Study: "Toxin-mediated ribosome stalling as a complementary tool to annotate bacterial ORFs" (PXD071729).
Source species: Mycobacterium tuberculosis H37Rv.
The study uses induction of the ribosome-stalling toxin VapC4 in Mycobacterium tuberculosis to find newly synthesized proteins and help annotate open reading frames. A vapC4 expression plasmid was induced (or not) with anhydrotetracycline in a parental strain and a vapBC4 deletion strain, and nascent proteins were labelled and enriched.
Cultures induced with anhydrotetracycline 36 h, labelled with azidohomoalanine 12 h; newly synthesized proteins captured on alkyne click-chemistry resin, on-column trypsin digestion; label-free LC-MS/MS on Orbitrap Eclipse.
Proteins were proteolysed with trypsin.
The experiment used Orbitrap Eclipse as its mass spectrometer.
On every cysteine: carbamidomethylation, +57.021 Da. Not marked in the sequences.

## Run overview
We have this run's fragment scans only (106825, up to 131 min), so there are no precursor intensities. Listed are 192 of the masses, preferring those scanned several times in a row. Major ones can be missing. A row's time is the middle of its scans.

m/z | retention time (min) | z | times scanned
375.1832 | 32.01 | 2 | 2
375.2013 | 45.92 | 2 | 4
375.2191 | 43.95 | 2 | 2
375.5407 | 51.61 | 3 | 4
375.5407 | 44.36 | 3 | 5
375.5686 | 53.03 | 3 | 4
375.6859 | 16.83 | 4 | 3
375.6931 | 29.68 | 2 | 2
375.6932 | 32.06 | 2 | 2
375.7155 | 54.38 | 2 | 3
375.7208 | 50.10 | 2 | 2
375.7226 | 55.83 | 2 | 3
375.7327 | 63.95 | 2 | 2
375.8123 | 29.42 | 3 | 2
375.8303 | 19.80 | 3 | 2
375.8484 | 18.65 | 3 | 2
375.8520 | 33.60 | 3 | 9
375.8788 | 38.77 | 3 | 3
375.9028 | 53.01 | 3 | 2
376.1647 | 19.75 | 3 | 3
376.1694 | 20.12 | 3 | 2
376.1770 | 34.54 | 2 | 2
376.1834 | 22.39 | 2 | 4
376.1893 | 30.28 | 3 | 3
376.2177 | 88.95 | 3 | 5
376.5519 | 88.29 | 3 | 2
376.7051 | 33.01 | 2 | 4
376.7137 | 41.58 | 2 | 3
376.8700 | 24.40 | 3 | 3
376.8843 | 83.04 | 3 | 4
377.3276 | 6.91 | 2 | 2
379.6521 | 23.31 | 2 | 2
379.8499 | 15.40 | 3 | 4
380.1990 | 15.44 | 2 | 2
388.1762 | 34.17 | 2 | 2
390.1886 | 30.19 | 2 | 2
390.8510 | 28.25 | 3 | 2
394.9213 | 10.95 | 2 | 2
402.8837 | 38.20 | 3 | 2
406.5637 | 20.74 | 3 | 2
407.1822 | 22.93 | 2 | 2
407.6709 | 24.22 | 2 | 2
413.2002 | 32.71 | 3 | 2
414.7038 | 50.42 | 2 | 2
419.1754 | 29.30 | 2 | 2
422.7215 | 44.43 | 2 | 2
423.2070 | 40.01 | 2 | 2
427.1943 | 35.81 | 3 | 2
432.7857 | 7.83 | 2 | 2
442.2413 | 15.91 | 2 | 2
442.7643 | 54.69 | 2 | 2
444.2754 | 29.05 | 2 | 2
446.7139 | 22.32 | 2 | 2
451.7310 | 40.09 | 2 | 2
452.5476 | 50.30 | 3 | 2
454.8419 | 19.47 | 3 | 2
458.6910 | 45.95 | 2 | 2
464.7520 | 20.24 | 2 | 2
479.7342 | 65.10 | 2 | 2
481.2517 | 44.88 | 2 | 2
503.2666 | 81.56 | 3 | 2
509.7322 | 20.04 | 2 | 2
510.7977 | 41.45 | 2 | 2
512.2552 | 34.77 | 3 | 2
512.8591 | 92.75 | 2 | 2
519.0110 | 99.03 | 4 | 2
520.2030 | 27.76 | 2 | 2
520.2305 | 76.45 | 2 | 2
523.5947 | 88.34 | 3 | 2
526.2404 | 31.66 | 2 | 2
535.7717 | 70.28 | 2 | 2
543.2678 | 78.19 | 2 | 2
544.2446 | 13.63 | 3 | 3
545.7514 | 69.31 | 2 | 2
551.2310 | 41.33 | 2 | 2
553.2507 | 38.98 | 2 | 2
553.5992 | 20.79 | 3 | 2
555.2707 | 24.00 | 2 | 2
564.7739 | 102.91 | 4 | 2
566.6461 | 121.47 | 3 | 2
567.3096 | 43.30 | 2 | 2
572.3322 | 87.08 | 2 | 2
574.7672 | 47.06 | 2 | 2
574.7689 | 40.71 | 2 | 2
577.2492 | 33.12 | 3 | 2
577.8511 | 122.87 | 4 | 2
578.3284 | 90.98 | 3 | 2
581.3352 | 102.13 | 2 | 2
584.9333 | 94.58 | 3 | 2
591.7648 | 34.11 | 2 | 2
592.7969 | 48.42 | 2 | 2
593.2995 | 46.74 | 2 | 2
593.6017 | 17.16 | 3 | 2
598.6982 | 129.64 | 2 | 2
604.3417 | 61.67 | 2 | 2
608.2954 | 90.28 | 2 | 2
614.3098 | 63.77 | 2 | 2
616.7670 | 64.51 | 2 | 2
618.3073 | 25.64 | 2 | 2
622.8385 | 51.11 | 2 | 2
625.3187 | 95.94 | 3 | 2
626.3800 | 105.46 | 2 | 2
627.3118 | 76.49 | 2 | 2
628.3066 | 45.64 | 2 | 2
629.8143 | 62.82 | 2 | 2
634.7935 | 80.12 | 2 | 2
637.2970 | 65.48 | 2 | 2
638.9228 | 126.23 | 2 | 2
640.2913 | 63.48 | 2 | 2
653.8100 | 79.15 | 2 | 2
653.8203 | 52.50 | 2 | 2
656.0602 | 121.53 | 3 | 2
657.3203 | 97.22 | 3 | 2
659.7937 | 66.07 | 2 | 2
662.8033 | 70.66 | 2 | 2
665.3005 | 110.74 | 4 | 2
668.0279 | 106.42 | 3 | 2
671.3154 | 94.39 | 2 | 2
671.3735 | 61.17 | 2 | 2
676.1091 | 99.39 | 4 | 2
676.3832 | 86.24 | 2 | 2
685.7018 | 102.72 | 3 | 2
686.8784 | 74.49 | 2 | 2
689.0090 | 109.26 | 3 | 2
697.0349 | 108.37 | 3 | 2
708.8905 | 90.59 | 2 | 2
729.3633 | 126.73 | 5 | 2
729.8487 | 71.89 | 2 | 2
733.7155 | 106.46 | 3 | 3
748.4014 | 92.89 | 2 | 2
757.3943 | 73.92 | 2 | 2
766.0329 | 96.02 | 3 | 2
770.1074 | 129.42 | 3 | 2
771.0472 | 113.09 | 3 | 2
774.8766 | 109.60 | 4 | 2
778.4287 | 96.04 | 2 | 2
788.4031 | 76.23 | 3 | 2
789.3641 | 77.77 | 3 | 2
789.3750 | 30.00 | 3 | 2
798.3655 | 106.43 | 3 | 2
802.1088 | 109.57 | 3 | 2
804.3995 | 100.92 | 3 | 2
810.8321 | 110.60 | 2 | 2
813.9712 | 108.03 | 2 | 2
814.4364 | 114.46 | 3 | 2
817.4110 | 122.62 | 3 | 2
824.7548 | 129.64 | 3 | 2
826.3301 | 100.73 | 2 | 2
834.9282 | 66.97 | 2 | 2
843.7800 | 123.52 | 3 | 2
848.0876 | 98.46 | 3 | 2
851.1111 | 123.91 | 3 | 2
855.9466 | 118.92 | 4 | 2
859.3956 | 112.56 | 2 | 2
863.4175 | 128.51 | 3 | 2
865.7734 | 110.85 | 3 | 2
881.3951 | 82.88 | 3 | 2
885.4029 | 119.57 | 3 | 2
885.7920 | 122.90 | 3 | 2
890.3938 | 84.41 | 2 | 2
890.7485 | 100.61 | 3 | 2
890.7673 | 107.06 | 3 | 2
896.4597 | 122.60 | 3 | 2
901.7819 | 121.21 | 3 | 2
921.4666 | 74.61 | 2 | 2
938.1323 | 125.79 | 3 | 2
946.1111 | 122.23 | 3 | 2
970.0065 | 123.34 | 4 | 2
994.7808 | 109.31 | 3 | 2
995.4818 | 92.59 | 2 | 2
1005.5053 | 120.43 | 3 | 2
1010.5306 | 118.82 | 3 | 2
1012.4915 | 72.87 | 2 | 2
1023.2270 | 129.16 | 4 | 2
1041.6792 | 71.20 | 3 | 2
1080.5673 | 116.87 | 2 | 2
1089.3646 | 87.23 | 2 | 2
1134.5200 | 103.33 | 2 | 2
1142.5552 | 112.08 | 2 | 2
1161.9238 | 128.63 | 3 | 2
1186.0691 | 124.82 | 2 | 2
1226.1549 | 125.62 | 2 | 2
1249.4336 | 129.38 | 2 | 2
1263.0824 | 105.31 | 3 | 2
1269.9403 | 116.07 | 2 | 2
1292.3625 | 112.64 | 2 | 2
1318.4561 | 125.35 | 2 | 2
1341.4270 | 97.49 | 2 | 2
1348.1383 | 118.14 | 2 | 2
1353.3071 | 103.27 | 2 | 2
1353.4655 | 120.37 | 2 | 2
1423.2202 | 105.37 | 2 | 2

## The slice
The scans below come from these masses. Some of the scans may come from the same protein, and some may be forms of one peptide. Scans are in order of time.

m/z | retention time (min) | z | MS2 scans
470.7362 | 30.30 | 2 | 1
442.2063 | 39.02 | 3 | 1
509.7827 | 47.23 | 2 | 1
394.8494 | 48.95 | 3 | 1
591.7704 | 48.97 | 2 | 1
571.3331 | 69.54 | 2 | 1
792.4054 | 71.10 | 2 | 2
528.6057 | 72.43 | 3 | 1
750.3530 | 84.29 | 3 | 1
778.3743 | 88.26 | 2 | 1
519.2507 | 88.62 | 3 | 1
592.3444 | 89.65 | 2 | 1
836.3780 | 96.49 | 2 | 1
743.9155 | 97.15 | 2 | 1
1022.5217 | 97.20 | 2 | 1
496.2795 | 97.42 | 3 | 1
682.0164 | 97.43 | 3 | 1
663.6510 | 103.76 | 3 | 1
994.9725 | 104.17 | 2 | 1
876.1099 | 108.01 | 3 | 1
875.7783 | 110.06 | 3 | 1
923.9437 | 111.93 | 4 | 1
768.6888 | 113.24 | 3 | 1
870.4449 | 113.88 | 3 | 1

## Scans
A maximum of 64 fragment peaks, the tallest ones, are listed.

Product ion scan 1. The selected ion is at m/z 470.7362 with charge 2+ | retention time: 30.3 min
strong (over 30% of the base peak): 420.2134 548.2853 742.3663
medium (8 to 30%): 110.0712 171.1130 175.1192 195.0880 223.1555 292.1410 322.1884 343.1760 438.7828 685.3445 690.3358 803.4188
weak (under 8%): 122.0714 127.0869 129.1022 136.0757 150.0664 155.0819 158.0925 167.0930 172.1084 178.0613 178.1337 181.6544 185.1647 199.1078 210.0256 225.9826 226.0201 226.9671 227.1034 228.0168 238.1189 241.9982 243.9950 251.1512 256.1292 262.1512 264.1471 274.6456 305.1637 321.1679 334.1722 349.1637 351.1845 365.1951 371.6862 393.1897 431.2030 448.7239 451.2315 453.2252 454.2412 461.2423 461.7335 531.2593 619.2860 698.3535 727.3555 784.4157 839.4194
Ions assigned: 175.1192 (y1), 322.1884 (y2), 451.2315 (y3), 548.2853 (y4), 274.6456 (y4^2), 685.3445 (y5), 343.1760 (y5^2), 742.3663 (y6), 371.6862 (y6^2), 839.4194 (y7), 420.2134 (y7^2), 199.1078 (b2), 256.1292 (b3), 393.1897 (b4), 619.2860 (b6), 158.0925 (y1-NH3), 305.1637 (y2-NH3), 531.2593 (y4-NH3), 334.1722 (y5-H2O^2), 238.1189 (b3-H2O), 171.1130 (a2), 365.1951 (a4), 461.7335 (parent-H2O^2), 127.0869 (int. PG-CO), 155.0819 (int. PG), 167.0930 (int. GH-CO), 195.0880 (int. GH), 227.1034 (int. PE), 292.1410 (int. PGH), 110.0712 (imm. H)
Interpretation: TPGHPEFR (0.99)

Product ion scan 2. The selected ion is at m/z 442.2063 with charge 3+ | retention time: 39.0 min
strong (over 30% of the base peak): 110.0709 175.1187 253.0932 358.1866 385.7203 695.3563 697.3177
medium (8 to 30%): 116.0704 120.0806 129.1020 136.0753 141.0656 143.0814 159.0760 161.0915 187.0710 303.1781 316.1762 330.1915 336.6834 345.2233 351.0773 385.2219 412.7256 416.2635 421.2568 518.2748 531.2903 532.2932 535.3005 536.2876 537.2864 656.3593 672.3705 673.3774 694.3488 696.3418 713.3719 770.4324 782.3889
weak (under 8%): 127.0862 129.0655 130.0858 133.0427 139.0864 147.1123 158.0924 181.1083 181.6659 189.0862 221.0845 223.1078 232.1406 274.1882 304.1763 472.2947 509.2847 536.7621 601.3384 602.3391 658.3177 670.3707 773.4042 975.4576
Ions assigned: 175.1187 (y1), 232.1406 (y2), 345.2233 (y3), 535.3005 (y4), 336.6834 (y5^2), 773.4042 (y6), 975.4576 (y8), 536.7621 (y9^2), 253.0932 (b2), 158.0924 (y1-NH3), 518.2748 (y4-NH3), 110.0709 (imm. H)
Interpretation: HDPSDTHW(+3.99)LGR (0.90)

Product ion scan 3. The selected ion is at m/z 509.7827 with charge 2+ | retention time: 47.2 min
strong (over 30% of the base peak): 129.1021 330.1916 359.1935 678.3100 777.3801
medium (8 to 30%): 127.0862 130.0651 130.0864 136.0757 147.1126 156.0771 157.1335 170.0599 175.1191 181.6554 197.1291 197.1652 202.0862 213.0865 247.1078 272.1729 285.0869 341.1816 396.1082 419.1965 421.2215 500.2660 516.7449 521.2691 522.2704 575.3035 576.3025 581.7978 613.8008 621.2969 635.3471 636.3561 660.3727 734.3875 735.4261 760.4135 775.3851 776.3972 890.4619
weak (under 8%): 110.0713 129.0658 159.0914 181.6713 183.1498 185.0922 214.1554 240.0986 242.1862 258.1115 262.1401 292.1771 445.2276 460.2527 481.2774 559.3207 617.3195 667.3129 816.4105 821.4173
Ions assigned: 147.1126 (y1), 262.1401 (y2), 359.1935 (y3), 678.3100 (y6), 777.3801 (y7), 890.4619 (y8), 242.1862 (b2), 660.3727 (b6), 129.1021 (y1-H2O), 130.0864 (y1-NH3), 341.1816 (y3-H2O), 419.1965 (int. VGFD)
Interpretation: KIVGFDPDK (0.99)

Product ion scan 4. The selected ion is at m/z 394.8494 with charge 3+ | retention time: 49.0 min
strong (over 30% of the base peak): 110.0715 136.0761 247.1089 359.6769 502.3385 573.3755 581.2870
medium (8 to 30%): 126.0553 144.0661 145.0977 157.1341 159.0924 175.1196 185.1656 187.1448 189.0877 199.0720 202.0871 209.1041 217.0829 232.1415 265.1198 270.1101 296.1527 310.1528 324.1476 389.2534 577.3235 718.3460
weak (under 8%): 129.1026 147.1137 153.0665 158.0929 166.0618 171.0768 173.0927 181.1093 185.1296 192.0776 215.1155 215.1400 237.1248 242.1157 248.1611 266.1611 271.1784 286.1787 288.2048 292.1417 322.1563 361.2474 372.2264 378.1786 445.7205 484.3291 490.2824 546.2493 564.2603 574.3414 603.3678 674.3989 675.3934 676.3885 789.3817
Ions assigned: 175.1196 (y1), 232.1415 (y2), 581.2870 (y4), 718.3460 (y5), 359.6769 (y5^2), 789.3817 (y6), 445.7205 (y7^2), 158.0929 (y1-NH3), 215.1155 (y2-NH3), 378.1786 (y3-NH3), 564.2603 (y4-NH3), 265.1198 (a2), 292.1417 (int. TAH-H2O), 310.1528 (int. TAH), 110.0715 (imm. H), 136.0761 (imm. Y), 159.0924 (imm. W)
Interpretation: EYTAHWYGR (0.99)

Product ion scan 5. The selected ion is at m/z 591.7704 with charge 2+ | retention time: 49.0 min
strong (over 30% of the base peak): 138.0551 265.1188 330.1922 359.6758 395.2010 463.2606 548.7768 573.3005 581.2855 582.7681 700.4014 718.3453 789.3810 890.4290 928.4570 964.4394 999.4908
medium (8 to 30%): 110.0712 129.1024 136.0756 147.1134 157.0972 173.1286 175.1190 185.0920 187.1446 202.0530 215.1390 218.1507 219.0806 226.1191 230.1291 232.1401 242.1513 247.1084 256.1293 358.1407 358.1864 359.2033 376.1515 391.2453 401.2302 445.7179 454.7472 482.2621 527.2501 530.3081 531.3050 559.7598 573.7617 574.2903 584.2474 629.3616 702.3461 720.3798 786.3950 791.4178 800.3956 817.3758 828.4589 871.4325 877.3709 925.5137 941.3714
The same neutral mass as scan 4, at another charge and at about the same time. The peaks in common include scan 4's y1, y2, y4, y5, y5^2, y6 and y7^2.
Ions assigned: 175.1190 (y1), 232.1401 (y2), 395.2010 (y3), 581.2855 (y4), 718.3453 (y5), 359.6758 (y5^2), 789.3810 (y6), 890.4290 (y7), 445.7179 (y7^2), 527.2501 (y8^2), 376.1515 (b3-H2O), 584.2474 (b5-H2O), 265.1188 (a2), 582.7681 (parent-H2O^2), 110.0712 (imm. H), 136.0756 (imm. Y)
Interpretation: EYTAHWYGR (0.99)
Further peaks fit a co-eluting peptide: AM(+15.99)FDEVDSPR [z=2] - 219.0806 (b2), 359.2033 (y3), 573.3005 (y5), 702.3461 (y6), 817.3758 (y7), 964.4394 (y8)

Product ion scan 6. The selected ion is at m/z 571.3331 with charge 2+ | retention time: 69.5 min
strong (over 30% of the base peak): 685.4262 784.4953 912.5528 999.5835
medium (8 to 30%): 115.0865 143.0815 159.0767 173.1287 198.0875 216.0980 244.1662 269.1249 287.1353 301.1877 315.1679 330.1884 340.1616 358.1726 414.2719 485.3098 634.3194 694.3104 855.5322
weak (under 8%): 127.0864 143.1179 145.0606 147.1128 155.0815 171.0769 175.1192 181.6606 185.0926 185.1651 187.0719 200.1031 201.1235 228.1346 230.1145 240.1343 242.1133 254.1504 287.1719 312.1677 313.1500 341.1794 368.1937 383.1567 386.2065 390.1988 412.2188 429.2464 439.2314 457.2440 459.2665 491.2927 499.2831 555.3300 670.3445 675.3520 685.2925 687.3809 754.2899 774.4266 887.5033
Ions assigned: 147.1128 (y1), 244.1662 (y2), 301.1877 (y3), 414.2719 (y4), 485.3098 (y5), 685.4262 (y7), 784.4953 (y8), 855.5322 (y9), 912.5528 (y10), 999.5835 (y11), 143.0815 (b2), 230.1145 (b3), 287.1353 (b4), 358.1726 (b5), 457.2440 (b6), 491.2927 (y11-H2O^2), 269.1249 (b4-H2O), 340.1616 (b5-H2O), 439.2314 (b6-H2O), 115.0865 (a2), 429.2464 (a6), 127.0864 (int. GP-CO), 145.0606 (int. SG), 155.0815 (int. GP), 159.0767 (int. AS), 173.1287 (int. LS-CO), 198.0875 (int. ASG-H2O), 201.1235 (int. LS), 216.0980 (int. ASG), 228.1346 (int. GAV), 315.1679 (int. SGAV)
Interpretation: AASGAVLSALGPK (0.99)

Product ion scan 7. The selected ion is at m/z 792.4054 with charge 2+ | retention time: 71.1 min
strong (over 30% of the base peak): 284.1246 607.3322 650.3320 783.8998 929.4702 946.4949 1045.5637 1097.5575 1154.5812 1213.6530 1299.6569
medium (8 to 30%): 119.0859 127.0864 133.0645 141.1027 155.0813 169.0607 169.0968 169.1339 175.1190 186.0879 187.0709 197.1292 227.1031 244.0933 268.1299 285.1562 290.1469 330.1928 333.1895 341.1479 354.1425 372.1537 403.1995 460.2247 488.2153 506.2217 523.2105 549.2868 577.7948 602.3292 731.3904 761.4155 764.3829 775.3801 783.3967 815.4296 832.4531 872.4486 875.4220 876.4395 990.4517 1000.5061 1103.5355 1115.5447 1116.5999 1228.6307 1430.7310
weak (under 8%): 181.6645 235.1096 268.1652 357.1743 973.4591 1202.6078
Ions assigned: 175.1190 (y1), 602.3292 (y6), 875.4220 (y9), 990.4517 (y10), 1103.5355 (y11), 1202.6078 (y12), 1299.6569 (y13), 650.3320 (y13^2), 186.0879 (b2), 285.1562 (b3), 169.0607 (b2-NH3), 268.1299 (b3-NH3), 783.3967 (parent-H2O^2), 783.8998 (parent-NH3^2)
Interpretation: QGVPVLDGTDAEGVAR (0.99)

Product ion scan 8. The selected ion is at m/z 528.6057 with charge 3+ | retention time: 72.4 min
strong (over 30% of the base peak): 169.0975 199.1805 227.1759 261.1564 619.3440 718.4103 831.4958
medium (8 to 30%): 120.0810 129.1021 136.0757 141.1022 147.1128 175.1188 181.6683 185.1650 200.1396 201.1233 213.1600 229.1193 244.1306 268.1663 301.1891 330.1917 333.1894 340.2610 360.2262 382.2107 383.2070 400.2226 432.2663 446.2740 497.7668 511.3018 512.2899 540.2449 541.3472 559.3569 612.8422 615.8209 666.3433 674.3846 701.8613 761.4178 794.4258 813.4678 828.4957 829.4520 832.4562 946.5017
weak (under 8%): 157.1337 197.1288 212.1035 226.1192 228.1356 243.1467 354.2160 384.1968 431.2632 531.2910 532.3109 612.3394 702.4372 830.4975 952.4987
Ions assigned: 175.1188 (y1), 531.2910 (y5), 382.2107 (b4), 354.2160 (a4)
Interpretation: QGVPVLDGTDAEGVAR (0.60)
Further peaks fit a co-eluting peptide: QGGEPAVNASDLIASR [z=3] - 333.1894 (y3), 446.2740 (y4), 540.2449 (b6), 559.3569 (y5), 674.3846 (y6), 761.4178 (y7), 832.4562 (y8), 946.5017 (y9)

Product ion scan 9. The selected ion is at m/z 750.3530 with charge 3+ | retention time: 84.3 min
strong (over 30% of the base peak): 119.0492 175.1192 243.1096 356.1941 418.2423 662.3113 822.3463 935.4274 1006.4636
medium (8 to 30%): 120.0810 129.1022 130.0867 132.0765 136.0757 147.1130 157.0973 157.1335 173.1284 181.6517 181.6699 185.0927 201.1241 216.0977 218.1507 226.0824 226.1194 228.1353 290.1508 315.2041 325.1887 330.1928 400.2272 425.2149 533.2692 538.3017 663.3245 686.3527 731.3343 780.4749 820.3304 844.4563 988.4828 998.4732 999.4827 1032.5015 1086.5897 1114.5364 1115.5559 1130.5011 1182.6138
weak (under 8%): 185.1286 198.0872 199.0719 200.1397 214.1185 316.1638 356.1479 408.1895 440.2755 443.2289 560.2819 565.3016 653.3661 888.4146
Ions assigned: 175.1192 (y1), 418.2423 (y4), 533.2692 (y5), 662.3113 (y6), 822.3463 (y7), 935.4274 (y8), 1006.4636 (y9), 560.2819 (y10^2), 243.1096 (b2), 356.1941 (b3), 443.2289 (b4), 1130.5011 (b10), 400.2272 (y4-H2O), 226.0824 (b2-NH3), 425.2149 (b4-H2O), 538.3017 (b5-H2O), 157.1335 (int. IA-CO), 173.1284 (int. IS-CO), 185.1286 (int. IA), 198.0872 (int. TN-H2O), 200.1397 (int. NI-CO), 201.1241 (int. IS), 216.0977 (int. TN), 228.1353 (int. NI)
Interpretation: NQISIEDDTNIALCEDTAAR (0.99)

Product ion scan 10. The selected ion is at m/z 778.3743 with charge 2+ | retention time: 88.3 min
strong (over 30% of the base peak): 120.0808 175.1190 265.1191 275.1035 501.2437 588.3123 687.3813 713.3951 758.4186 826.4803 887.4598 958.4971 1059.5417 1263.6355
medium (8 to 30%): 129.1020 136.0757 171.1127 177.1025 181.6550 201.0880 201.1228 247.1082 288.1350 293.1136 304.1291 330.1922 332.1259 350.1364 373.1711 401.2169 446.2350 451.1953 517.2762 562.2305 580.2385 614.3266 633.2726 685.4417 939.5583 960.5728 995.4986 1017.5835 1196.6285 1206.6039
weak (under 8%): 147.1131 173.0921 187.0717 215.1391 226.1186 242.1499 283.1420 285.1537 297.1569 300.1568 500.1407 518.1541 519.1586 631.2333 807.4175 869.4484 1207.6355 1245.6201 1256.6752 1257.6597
Ions assigned: 175.1190 (y1), 446.2350 (y4), 517.2762 (y5), 588.3123 (y6), 687.3813 (y7), 758.4186 (y8), 887.4598 (y9), 958.4971 (y10), 1059.5417 (y11), 1206.6039 (y12), 1263.6355 (y13), 293.1136 (b2), 350.1364 (b3), 869.4484 (y9-H2O), 1245.6201 (y13-H2O), 275.1035 (b2-H2O), 332.1259 (b3-H2O), 580.2385 (b5-H2O), 265.1191 (a2), 171.1127 (int. AV), 173.0921 (int. TA), 201.0880 (int. AE), 242.1499 (int. AVA), 285.1537 (int. AAAA), 300.1568 (int. EAV), 373.1711 (int. TAEA), 120.0808 (imm. F), 136.0757 (imm. Y)
Interpretation: EYGFTAEAVAAAAER (0.99)

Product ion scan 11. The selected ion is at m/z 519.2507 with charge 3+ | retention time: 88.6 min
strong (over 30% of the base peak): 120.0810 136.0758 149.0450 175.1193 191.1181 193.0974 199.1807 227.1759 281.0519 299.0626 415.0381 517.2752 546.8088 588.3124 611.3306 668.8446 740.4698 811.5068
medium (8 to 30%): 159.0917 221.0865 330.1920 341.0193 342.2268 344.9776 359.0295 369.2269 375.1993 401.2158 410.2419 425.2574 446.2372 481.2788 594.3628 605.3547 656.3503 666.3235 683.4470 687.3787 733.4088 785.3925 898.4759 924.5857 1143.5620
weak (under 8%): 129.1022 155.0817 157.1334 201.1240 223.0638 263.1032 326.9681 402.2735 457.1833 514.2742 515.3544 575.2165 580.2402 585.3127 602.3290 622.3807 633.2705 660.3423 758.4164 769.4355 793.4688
Same neutral mass as scan 10, in a different charge state and at about the same time. The peaks in common include scan 10's y1, y4, y5, y6, y7 and y8.
Ions assigned: 175.1193 (y1), 375.1993 (y3), 446.2372 (y4), 517.2752 (y5), 588.3124 (y6), 687.3787 (y7), 758.4164 (y8), 580.2402 (b5-H2O), 120.0810 (imm. F), 136.0758 (imm. Y)
Interpretation: EYGFTAEAVAAAAER (0.99)
Further peaks fit a co-eluting peptide: ILSTGGMLEAAHTTR [z=3] - 227.1759 (b2), 514.2742 (y4), 585.3127 (y5), 656.3503 (y6), 660.3423 (b7), 785.3925 (y7), 898.4759 (y8), 1143.5620 (y11)

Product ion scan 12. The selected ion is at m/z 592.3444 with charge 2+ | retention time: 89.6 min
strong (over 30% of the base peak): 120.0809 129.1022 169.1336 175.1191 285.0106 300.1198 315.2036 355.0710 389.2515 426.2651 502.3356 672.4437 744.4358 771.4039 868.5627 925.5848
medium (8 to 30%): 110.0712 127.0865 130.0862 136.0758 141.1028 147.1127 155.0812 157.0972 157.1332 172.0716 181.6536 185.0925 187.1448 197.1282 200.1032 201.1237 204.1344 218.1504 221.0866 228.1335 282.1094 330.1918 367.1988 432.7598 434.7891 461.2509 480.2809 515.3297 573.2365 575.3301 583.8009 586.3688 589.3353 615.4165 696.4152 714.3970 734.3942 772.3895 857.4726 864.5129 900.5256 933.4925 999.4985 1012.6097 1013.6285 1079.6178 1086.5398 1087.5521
Ions assigned: 175.1191 (y1), 389.2515 (y3), 502.3356 (y4), 615.4165 (y5), 672.4437 (y6), 868.5627 (y8), 434.7891 (y8^2), 925.5848 (y9), 1012.6097 (y10), 172.0716 (b2)
Interpretation: NGSGPVGLILTR (0.99)

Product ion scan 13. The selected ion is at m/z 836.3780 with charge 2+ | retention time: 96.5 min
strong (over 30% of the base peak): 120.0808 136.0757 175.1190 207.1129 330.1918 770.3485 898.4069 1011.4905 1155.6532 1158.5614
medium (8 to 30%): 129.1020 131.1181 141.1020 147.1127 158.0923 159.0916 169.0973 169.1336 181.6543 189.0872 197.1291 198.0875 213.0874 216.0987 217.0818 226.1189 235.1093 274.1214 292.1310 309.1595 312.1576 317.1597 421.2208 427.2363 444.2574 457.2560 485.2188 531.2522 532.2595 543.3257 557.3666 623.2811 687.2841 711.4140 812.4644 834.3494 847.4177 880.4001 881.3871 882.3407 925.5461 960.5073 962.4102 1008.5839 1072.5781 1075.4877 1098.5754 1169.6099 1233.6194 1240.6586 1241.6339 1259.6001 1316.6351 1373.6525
Ions assigned: 175.1190 (y1), 485.2188 (y3), 687.2841 (y5), 834.3494 (y6), 962.4102 (y7), 1075.4877 (y8), 235.1093 (b2), 292.1310 (b3), 158.0923 (y1-NH3), 421.2208 (y3-CH4SO), 623.2811 (y5-CH4SO), 770.3485 (y6-CH4SO), 898.4069 (y7-CH4SO), 1011.4905 (y8-CH4SO), 1158.5614 (y9-CH4SO), 1316.6351 (y11-CH4SO), 1373.6525 (y12-CH4SO), 274.1214 (b3-H2O), 207.1129 (a2), 198.0875 (int. GGT-H2O), 216.0987 (int. GGT), 120.0808 (imm. F), 136.0757 (imm. Y)
Interpretation: AYGGTFLQFSDYM(+15.99)R (0.99)

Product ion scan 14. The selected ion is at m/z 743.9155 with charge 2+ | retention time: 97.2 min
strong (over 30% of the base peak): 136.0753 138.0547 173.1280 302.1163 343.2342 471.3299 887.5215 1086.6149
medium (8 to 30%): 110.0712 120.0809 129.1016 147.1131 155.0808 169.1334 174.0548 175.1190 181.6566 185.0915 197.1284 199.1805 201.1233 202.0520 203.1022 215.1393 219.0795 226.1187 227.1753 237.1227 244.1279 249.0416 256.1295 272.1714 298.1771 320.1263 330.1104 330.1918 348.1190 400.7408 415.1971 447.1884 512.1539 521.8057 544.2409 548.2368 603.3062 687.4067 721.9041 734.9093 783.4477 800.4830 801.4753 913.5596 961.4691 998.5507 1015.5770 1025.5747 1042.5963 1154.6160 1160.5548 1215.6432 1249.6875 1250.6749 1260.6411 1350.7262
Ions assigned: 175.1190 (y1), 272.1714 (y2), 800.4830 (y7), 400.7408 (y7^2), 913.5596 (y8), 1042.5963 (y9), 521.8057 (y9^2), 203.1022 (b2), 1215.6432 (b11), 783.4477 (y7-NH3), 1025.5747 (y9-NH3), 1154.6160 (y10-NH3), 185.0915 (b2-H2O), 298.1771 (b3-H2O), 734.9093 (parent-H2O^2)
Interpretation: TTLEEISALTRPR (0.99)

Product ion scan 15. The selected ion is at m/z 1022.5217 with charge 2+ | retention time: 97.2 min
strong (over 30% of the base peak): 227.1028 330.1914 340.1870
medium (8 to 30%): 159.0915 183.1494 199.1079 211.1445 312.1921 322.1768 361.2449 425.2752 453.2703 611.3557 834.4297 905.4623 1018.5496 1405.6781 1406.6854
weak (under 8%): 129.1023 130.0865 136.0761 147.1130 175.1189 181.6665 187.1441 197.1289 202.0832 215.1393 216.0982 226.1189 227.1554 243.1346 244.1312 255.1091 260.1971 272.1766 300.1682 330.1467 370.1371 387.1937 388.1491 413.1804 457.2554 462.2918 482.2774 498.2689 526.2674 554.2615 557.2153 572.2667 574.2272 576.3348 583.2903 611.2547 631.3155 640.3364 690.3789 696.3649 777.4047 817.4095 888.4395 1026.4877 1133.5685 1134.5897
Ions assigned: 147.1130 (y1), 260.1971 (y2), 361.2449 (y3), 462.2918 (y4), 576.3348 (y5), 690.3789 (y6), 777.4047 (y7), 834.4297 (y8), 905.4623 (y9), 1018.5496 (y10), 1133.5685 (y11), 1405.6781 (y15), 211.1445 (b2), 340.1870 (b3), 453.2703 (b4), 696.3649 (b6), 1026.4877 (b10), 129.1023 (y1-H2O), 130.0865 (y1-NH3), 817.4095 (y8-NH3), 888.4395 (y9-NH3), 322.1768 (b3-H2O), 183.1494 (a2), 312.1921 (a3), 425.2752 (a4), 187.1441 (int. TI-CO), 197.1289 (int. TI-H2O), 199.1079 (int. PE-CO), 202.0832 (int. SN), 215.1393 (int. TI), 216.0982 (int. NT), 227.1028 (int. PE), 243.1346 (int. EL), 272.1766 (int. LW-CO), 300.1682 (int. LW), 526.2674 (int. PELW), 583.2903 (int. PELWG), 159.0915 (imm. W), 1406.6854 (y15+i)
Interpretation: LPELWGGSADLAGSNNTTIK (0.99)

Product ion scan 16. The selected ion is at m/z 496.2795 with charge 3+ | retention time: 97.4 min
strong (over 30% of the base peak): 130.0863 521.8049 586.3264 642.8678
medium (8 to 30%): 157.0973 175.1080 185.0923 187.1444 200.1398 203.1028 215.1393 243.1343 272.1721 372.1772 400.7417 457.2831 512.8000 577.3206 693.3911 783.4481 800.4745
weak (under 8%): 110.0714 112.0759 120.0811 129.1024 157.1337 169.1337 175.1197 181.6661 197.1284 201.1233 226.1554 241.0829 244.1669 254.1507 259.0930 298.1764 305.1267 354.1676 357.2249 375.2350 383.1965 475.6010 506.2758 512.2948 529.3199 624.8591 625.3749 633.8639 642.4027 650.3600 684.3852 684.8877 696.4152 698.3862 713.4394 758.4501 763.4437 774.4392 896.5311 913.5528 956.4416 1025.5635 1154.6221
The same neutral mass as scan 14, at another charge and at about the same time. The peaks in common include that scan's b2, y1, y2, y7, y7^2, y8 and y9^2.
Ions assigned: 175.1197 (y1), 272.1721 (y2), 529.3199 (y4), 642.4027 (y5), 713.4394 (y6), 357.2249 (y6^2), 800.4745 (y7), 400.7417 (y7^2), 913.5528 (y8), 457.2831 (y8^2), 521.8049 (y9^2), 586.3264 (y10^2), 642.8678 (y11^2), 693.3911 (y12^2), 203.1028 (b2), 512.2948 (y4-NH3), 625.3749 (y5-NH3), 696.4152 (y6-NH3), 783.4481 (y7-NH3), 896.5311 (y8-NH3), 512.8000 (y9-H2O^2), 1154.6221 (y10-NH3), 577.3206 (y10-H2O^2), 633.8639 (y11-H2O^2), 684.3852 (y12-H2O^2), 185.0923 (b2-H2O), 298.1764 (b3-H2O), 175.1080 (a2), 187.1444 (int. TL-CO), 197.1284 (int. TL-H2O), 201.1233 (int. IS), 215.1393 (int. TL), 241.0829 (int. EE-H2O), 243.1343 (int. LE), 259.0930 (int. EE), 354.1676 (int. LEE-H2O), 372.1772 (int. LEE), 684.8877 (y12-H2O^2+i)
Interpretation: TTLEEISALTRPR (0.99)

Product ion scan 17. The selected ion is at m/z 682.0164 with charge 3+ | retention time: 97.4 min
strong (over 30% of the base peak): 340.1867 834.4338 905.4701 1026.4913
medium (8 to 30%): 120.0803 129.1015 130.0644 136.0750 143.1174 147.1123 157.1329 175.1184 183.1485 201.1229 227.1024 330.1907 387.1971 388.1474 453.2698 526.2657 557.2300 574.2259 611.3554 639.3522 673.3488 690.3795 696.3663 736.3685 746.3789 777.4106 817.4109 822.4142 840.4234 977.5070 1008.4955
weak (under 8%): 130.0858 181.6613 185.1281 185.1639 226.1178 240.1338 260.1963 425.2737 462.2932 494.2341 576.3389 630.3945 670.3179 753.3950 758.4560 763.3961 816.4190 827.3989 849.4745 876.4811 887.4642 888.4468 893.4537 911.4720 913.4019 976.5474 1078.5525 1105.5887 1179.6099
Same neutral mass as scan 15, in a different charge state and at about the same time. Shared peaks include scan 15's y1, y2, y4, y5, y6, y7, y8 and y9.
Ions assigned: 147.1123 (y1), 260.1963 (y2), 462.2932 (y4), 576.3389 (y5), 690.3795 (y6), 777.4106 (y7), 834.4338 (y8), 905.4701 (y9), 340.1867 (b3), 453.2698 (b4), 639.3522 (b5), 696.3663 (b6), 753.3950 (b7), 840.4234 (b8), 911.4720 (b9), 1026.4913 (b10), 129.1015 (y1-H2O), 130.0858 (y1-NH3), 673.3488 (y6-NH3), 816.4190 (y8-H2O), 817.4109 (y8-NH3), 887.4642 (y9-H2O), 888.4468 (y9-NH3), 822.4142 (b8-H2O), 893.4537 (b9-H2O), 183.1485 (a2), 425.2737 (a4), 611.3554 (a5), 157.1329 (int. LA-CO), 185.1281 (int. LA), 227.1024 (int. PE), 526.2657 (int. PELW)
Interpretation: LPELWGGSADLAGSNNTTIK (0.98)

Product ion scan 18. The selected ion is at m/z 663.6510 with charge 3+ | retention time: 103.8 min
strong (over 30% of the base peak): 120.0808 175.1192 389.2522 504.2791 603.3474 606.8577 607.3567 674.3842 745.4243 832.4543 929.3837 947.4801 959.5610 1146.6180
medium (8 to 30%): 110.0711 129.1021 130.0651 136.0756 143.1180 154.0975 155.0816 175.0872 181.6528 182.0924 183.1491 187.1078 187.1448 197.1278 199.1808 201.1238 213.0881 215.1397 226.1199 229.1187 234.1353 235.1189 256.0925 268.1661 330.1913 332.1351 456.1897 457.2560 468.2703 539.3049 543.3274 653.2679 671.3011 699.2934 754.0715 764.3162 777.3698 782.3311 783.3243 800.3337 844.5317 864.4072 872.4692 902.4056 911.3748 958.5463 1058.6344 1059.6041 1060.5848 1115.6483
Ions assigned: 175.1192 (y1), 389.2522 (y3), 504.2791 (y4), 603.3474 (y5), 674.3842 (y6), 745.4243 (y7), 832.4543 (y8), 947.4801 (y9), 235.1189 (b2), 699.2934 (b5), 800.3337 (b6), 929.3837 (b7), 332.1351 (b3-H2O), 782.3311 (b6-H2O), 911.3748 (b7-H2O), 456.1897 (b7-H2O^2), 187.1448 (int. TI-CO), 197.1278 (int. TI-H2O), 201.1238 (int. ID-CO), 213.0881 (int. PD), 215.1397 (int. TI), 229.1187 (int. ID), 110.0711 (imm. H), 136.0756 (imm. Y)
Interpretation: HPDYWTEIDSAAVDTIR (0.99)

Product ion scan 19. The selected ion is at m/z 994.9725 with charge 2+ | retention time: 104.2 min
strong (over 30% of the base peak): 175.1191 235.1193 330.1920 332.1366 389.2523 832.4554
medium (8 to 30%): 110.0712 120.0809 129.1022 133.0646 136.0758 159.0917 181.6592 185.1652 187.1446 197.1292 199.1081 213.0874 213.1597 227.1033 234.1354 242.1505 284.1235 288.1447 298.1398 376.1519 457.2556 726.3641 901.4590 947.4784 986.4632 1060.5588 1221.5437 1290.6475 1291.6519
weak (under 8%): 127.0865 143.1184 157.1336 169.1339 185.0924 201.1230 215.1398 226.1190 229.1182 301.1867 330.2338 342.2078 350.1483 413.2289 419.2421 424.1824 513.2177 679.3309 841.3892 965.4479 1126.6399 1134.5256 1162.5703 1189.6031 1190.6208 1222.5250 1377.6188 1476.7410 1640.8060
The same neutral mass as scan 18, at another charge and at about the same time. The peaks in common include that scan's b2, y1, y3, y8 and y9.
Ions assigned: 175.1191 (y1), 389.2523 (y3), 832.4554 (y8), 947.4784 (y9), 1060.5588 (y10), 1189.6031 (y11), 1290.6475 (y12), 1476.7410 (y13), 235.1193 (b2), 350.1483 (b3), 513.2177 (b4), 332.1366 (b3-H2O), 986.4632 (parent-NH3^2), 376.1519 (int. PDY), 110.0712 (imm. H), 136.0758 (imm. Y), 159.0917 (imm. W), 1291.6519 (y12+i)
Interpretation: HPDYWTEIDSAAVDTIR (0.99)
Further peaks fit a co-eluting peptide: AAVVEFSGPEAVGDYLGVSYEDGNAATHR [z=3] - 242.1505 (b3), 413.2289 (y3), 726.3641 (y7), 841.3892 (y8)

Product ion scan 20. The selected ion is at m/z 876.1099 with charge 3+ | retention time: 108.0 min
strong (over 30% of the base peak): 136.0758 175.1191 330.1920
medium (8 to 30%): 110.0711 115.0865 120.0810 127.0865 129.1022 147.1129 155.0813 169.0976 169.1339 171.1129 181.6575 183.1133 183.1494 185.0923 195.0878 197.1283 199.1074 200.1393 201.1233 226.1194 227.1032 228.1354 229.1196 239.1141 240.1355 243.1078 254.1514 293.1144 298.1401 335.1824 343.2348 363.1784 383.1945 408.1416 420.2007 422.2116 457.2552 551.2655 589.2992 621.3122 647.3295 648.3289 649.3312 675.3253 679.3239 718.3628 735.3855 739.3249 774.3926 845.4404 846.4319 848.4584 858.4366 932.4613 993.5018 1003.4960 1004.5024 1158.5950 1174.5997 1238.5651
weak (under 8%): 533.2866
Ions assigned: 175.1191 (y1), 551.2655 (y5), 739.3249 (y7), 239.1141 (b2), 993.5018 (b10), 675.3253 (y7-CH4SO), 774.3926 (y8-CH4SO), 932.4613 (y10-CH4SO), 1003.4960 (y11-CH4SO), 110.0711 (imm. H), 1004.5024 (y11-CH4SO+i)
Interpretation: HTPGVEITTGPLGQGLASAVGMAM(+15.99)ASR at M+1 (0.55) / HTPGVEITTGPLGQGLASAVGM(+15.99)AMASR at M+1 (0.05)
Same sequence; the site is what is uncertain.

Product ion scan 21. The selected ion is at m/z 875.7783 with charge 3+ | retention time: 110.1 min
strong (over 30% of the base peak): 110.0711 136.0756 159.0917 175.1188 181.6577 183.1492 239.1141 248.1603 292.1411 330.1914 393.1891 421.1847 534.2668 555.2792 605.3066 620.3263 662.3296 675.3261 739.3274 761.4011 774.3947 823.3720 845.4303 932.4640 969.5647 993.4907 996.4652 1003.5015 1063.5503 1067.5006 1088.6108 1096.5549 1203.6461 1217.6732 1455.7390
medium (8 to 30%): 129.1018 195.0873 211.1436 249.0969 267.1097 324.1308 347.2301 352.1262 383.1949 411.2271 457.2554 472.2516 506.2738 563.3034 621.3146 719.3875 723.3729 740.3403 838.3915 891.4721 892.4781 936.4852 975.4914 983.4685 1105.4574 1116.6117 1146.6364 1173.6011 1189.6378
Ions assigned: 175.1188 (y1), 739.3274 (y7), 838.3915 (y8), 996.4652 (y10), 1067.5006 (y11), 845.4303 (y18^2), 239.1141 (b2), 393.1891 (b4), 936.4852 (b9), 993.4907 (b10), 1203.6461 (b12), 723.3729 (b15^2), 675.3261 (y7-CH4SO), 774.3947 (y8-CH4SO), 932.4640 (y10-CH4SO), 1003.5015 (y11-CH4SO), 975.4914 (b10-H2O), 1173.6011 (b25-H2O^2), 383.1949 (int. PGVE), 110.0711 (imm. H)
Interpretation: HTPGVEITTGPLGQGLASAVGMAM(+15.99)ASR (0.50) / HTPGVEITTGPLGQGLASAVGM(+15.99)AMASR (0.40)
Same sequence; the site is what is uncertain.

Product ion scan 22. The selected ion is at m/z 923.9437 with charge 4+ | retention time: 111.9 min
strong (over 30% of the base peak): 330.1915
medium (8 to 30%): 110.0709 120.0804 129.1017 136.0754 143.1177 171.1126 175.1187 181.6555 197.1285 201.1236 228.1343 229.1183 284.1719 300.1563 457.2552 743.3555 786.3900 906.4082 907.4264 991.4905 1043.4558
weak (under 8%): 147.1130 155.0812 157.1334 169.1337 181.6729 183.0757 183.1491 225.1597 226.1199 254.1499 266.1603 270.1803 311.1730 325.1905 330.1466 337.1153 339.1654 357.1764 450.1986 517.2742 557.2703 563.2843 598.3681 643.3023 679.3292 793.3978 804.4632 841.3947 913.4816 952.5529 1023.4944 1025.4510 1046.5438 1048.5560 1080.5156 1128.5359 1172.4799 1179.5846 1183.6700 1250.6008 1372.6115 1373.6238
Ions assigned: 147.1130 (y1), 284.1719 (y2), 557.2703 (y5), 906.4082 (y8), 1043.4558 (y9), 1172.4799 (y10), 643.3023 (y11^2), 1372.6115 (y12), 1128.5359 (y21^2), 171.1126 (b2), 270.1803 (b3), 129.1017 (y1-H2O), 266.1603 (y2-H2O), 1025.4510 (y9-H2O), 143.1177 (a2), 228.1343 (int. AGV), 300.1563 (int. AVE), 357.1764 (int. VEAG), 110.0709 (imm. H), 136.0754 (imm. Y), 1373.6238 (y12+i)
Interpretation: VAVEAGVAQCWHQLVGDTGEIVSIEHYGESADHK at M+1 (0.90)

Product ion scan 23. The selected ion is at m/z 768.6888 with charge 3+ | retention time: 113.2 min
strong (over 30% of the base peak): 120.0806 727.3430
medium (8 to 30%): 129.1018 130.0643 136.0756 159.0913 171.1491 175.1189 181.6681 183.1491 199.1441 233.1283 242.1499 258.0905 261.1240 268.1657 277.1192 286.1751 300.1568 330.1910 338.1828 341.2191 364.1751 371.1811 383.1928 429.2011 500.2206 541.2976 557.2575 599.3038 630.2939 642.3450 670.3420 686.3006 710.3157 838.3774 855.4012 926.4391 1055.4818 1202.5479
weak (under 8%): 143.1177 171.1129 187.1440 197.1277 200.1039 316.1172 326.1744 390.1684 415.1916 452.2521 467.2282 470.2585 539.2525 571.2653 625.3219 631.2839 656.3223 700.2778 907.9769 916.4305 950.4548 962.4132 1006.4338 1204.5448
Ions assigned: 175.1189 (y1), 338.1828 (y2), 467.2282 (y3), 630.2939 (y4), 727.3430 (y5), 364.1751 (y5^2), 855.4012 (y6), 926.4391 (y7), 1055.4818 (y8), 1202.5479 (y9), 199.1441 (b2), 286.1751 (b3), 916.4305 (b8), 710.3157 (y5-NH3), 838.3774 (y6-NH3), 686.3006 (y10-NH3^2), 268.1657 (b3-H2O), 171.1491 (a2), 200.1039 (int. AQ), 233.1283 (int. PY-CO), 258.0905 (int. PC), 261.1240 (int. PY), 277.1192 (int. FE), 390.1684 (int. PYE), 500.2206 (int. PCLE), 120.0806 (imm. F), 136.0756 (imm. Y), 159.0913 (imm. W)
Interpretation: VVSMPCLEWFEAQPYEYR (0.99)

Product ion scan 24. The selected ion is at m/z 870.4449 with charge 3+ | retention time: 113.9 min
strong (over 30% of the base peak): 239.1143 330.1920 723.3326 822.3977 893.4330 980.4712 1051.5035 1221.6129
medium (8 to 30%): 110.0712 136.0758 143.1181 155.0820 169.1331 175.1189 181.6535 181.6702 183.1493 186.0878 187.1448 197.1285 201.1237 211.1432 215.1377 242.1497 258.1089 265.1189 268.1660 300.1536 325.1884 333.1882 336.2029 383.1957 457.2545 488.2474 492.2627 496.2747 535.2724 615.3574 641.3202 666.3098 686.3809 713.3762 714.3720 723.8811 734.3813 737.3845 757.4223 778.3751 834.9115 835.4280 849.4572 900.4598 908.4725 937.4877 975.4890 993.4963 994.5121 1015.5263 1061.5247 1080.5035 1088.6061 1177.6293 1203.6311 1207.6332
Ions assigned: 175.1189 (y1), 333.1882 (y3), 535.2724 (y5), 666.3098 (y6), 723.3326 (y7), 822.3977 (y8), 893.4330 (y9), 980.4712 (y10), 1051.5035 (y11), 1221.6129 (y13), 239.1143 (b2), 492.2627 (b5), 734.3813 (b7), 835.4280 (b8), 993.4963 (b10), 1203.6311 (b12), 975.4890 (b10-H2O), 488.2474 (b10-H2O^2), 714.3720 (b15-H2O^2), 155.0820 (int. PG), 183.1493 (int. PL-CO), 186.0878 (int. GQ), 187.1448 (int. IT-CO), 197.1285 (int. IT-H2O), 211.1432 (int. PL), 215.1377 (int. IT), 242.1497 (int. GLA), 268.1660 (int. GPL), 325.1884 (int. GPLG), 383.1957 (int. PGVE), 496.2747 (int. PGVEI), 110.0712 (imm. H)
Interpretation: HTPGVEITTGPLGQGLASAVGMAMASR (0.99)

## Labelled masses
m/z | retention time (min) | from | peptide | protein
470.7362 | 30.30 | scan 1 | TPGHPEFR | tkt
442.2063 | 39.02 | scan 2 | HDPSDTHW(+3.99)LGR | tkt
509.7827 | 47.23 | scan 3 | KIVGFDPDK | tkt
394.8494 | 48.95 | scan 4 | EYTAHWYGR | tkt
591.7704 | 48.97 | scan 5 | EYTAHWYGR | tkt
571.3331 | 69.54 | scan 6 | AASGAVLSALGPK | tkt
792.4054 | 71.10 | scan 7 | QGVPVLDGTDAEGVAR | tkt
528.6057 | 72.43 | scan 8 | QGVPVLDGTDAEGVAR (uncertain) | tkt, if the peptide is right
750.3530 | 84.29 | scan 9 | NQISIEDDTNIALCEDTAAR | tkt
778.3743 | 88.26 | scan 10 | EYGFTAEAVAAAAER | tkt
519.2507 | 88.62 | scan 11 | EYGFTAEAVAAAAER | tkt
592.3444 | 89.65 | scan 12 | NGSGPVGLILTR | tkt
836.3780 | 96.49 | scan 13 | AYGGTFLQFSDYM(+15.99)R | tkt
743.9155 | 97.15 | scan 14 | TTLEEISALTRPR | tkt
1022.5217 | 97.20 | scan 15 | LPELWGGSADLAGSNNTTIK | tkt
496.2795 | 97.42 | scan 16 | TTLEEISALTRPR | tkt
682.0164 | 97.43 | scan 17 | LPELWGGSADLAGSNNTTIK | tkt
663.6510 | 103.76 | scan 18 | HPDYWTEIDSAAVDTIR | tkt
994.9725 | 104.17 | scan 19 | HPDYWTEIDSAAVDTIR | tkt
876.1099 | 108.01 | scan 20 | HTPGVEITTGPLGQGLASAVGMAM(+15.99)ASR at M+1 (uncertain) | tkt, if the peptide is right
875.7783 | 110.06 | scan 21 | HTPGVEITTGPLGQGLASAVGMAM(+15.99)ASR (site uncertain) | tkt
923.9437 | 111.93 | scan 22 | VAVEAGVAQCWHQLVGDTGEIVSIEHYGESADHK at M+1 | tkt
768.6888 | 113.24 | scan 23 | VVSMPCLEWFEAQPYEYR | tkt
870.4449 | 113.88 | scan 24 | HTPGVEITTGPLGQGLASAVGMAMASR | tkt

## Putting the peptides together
- Scans 1, 2, 3, 4, 5, 6, 7, 9, 10, 11, 12, 13, 14, 15, 16, 17, 18, 19, 21, 22, 23 and 24: 16 peptides of Transketolase (tkt, P9WG25). These scans cover residues 2-31, 66-76, 116-150, 207-226, 297-305, 379-411, 425-433, 459-472, 541-568, 615-632, 644-677 and 682-696 of its 700 residues. Scans 8 and 20 may belong here too.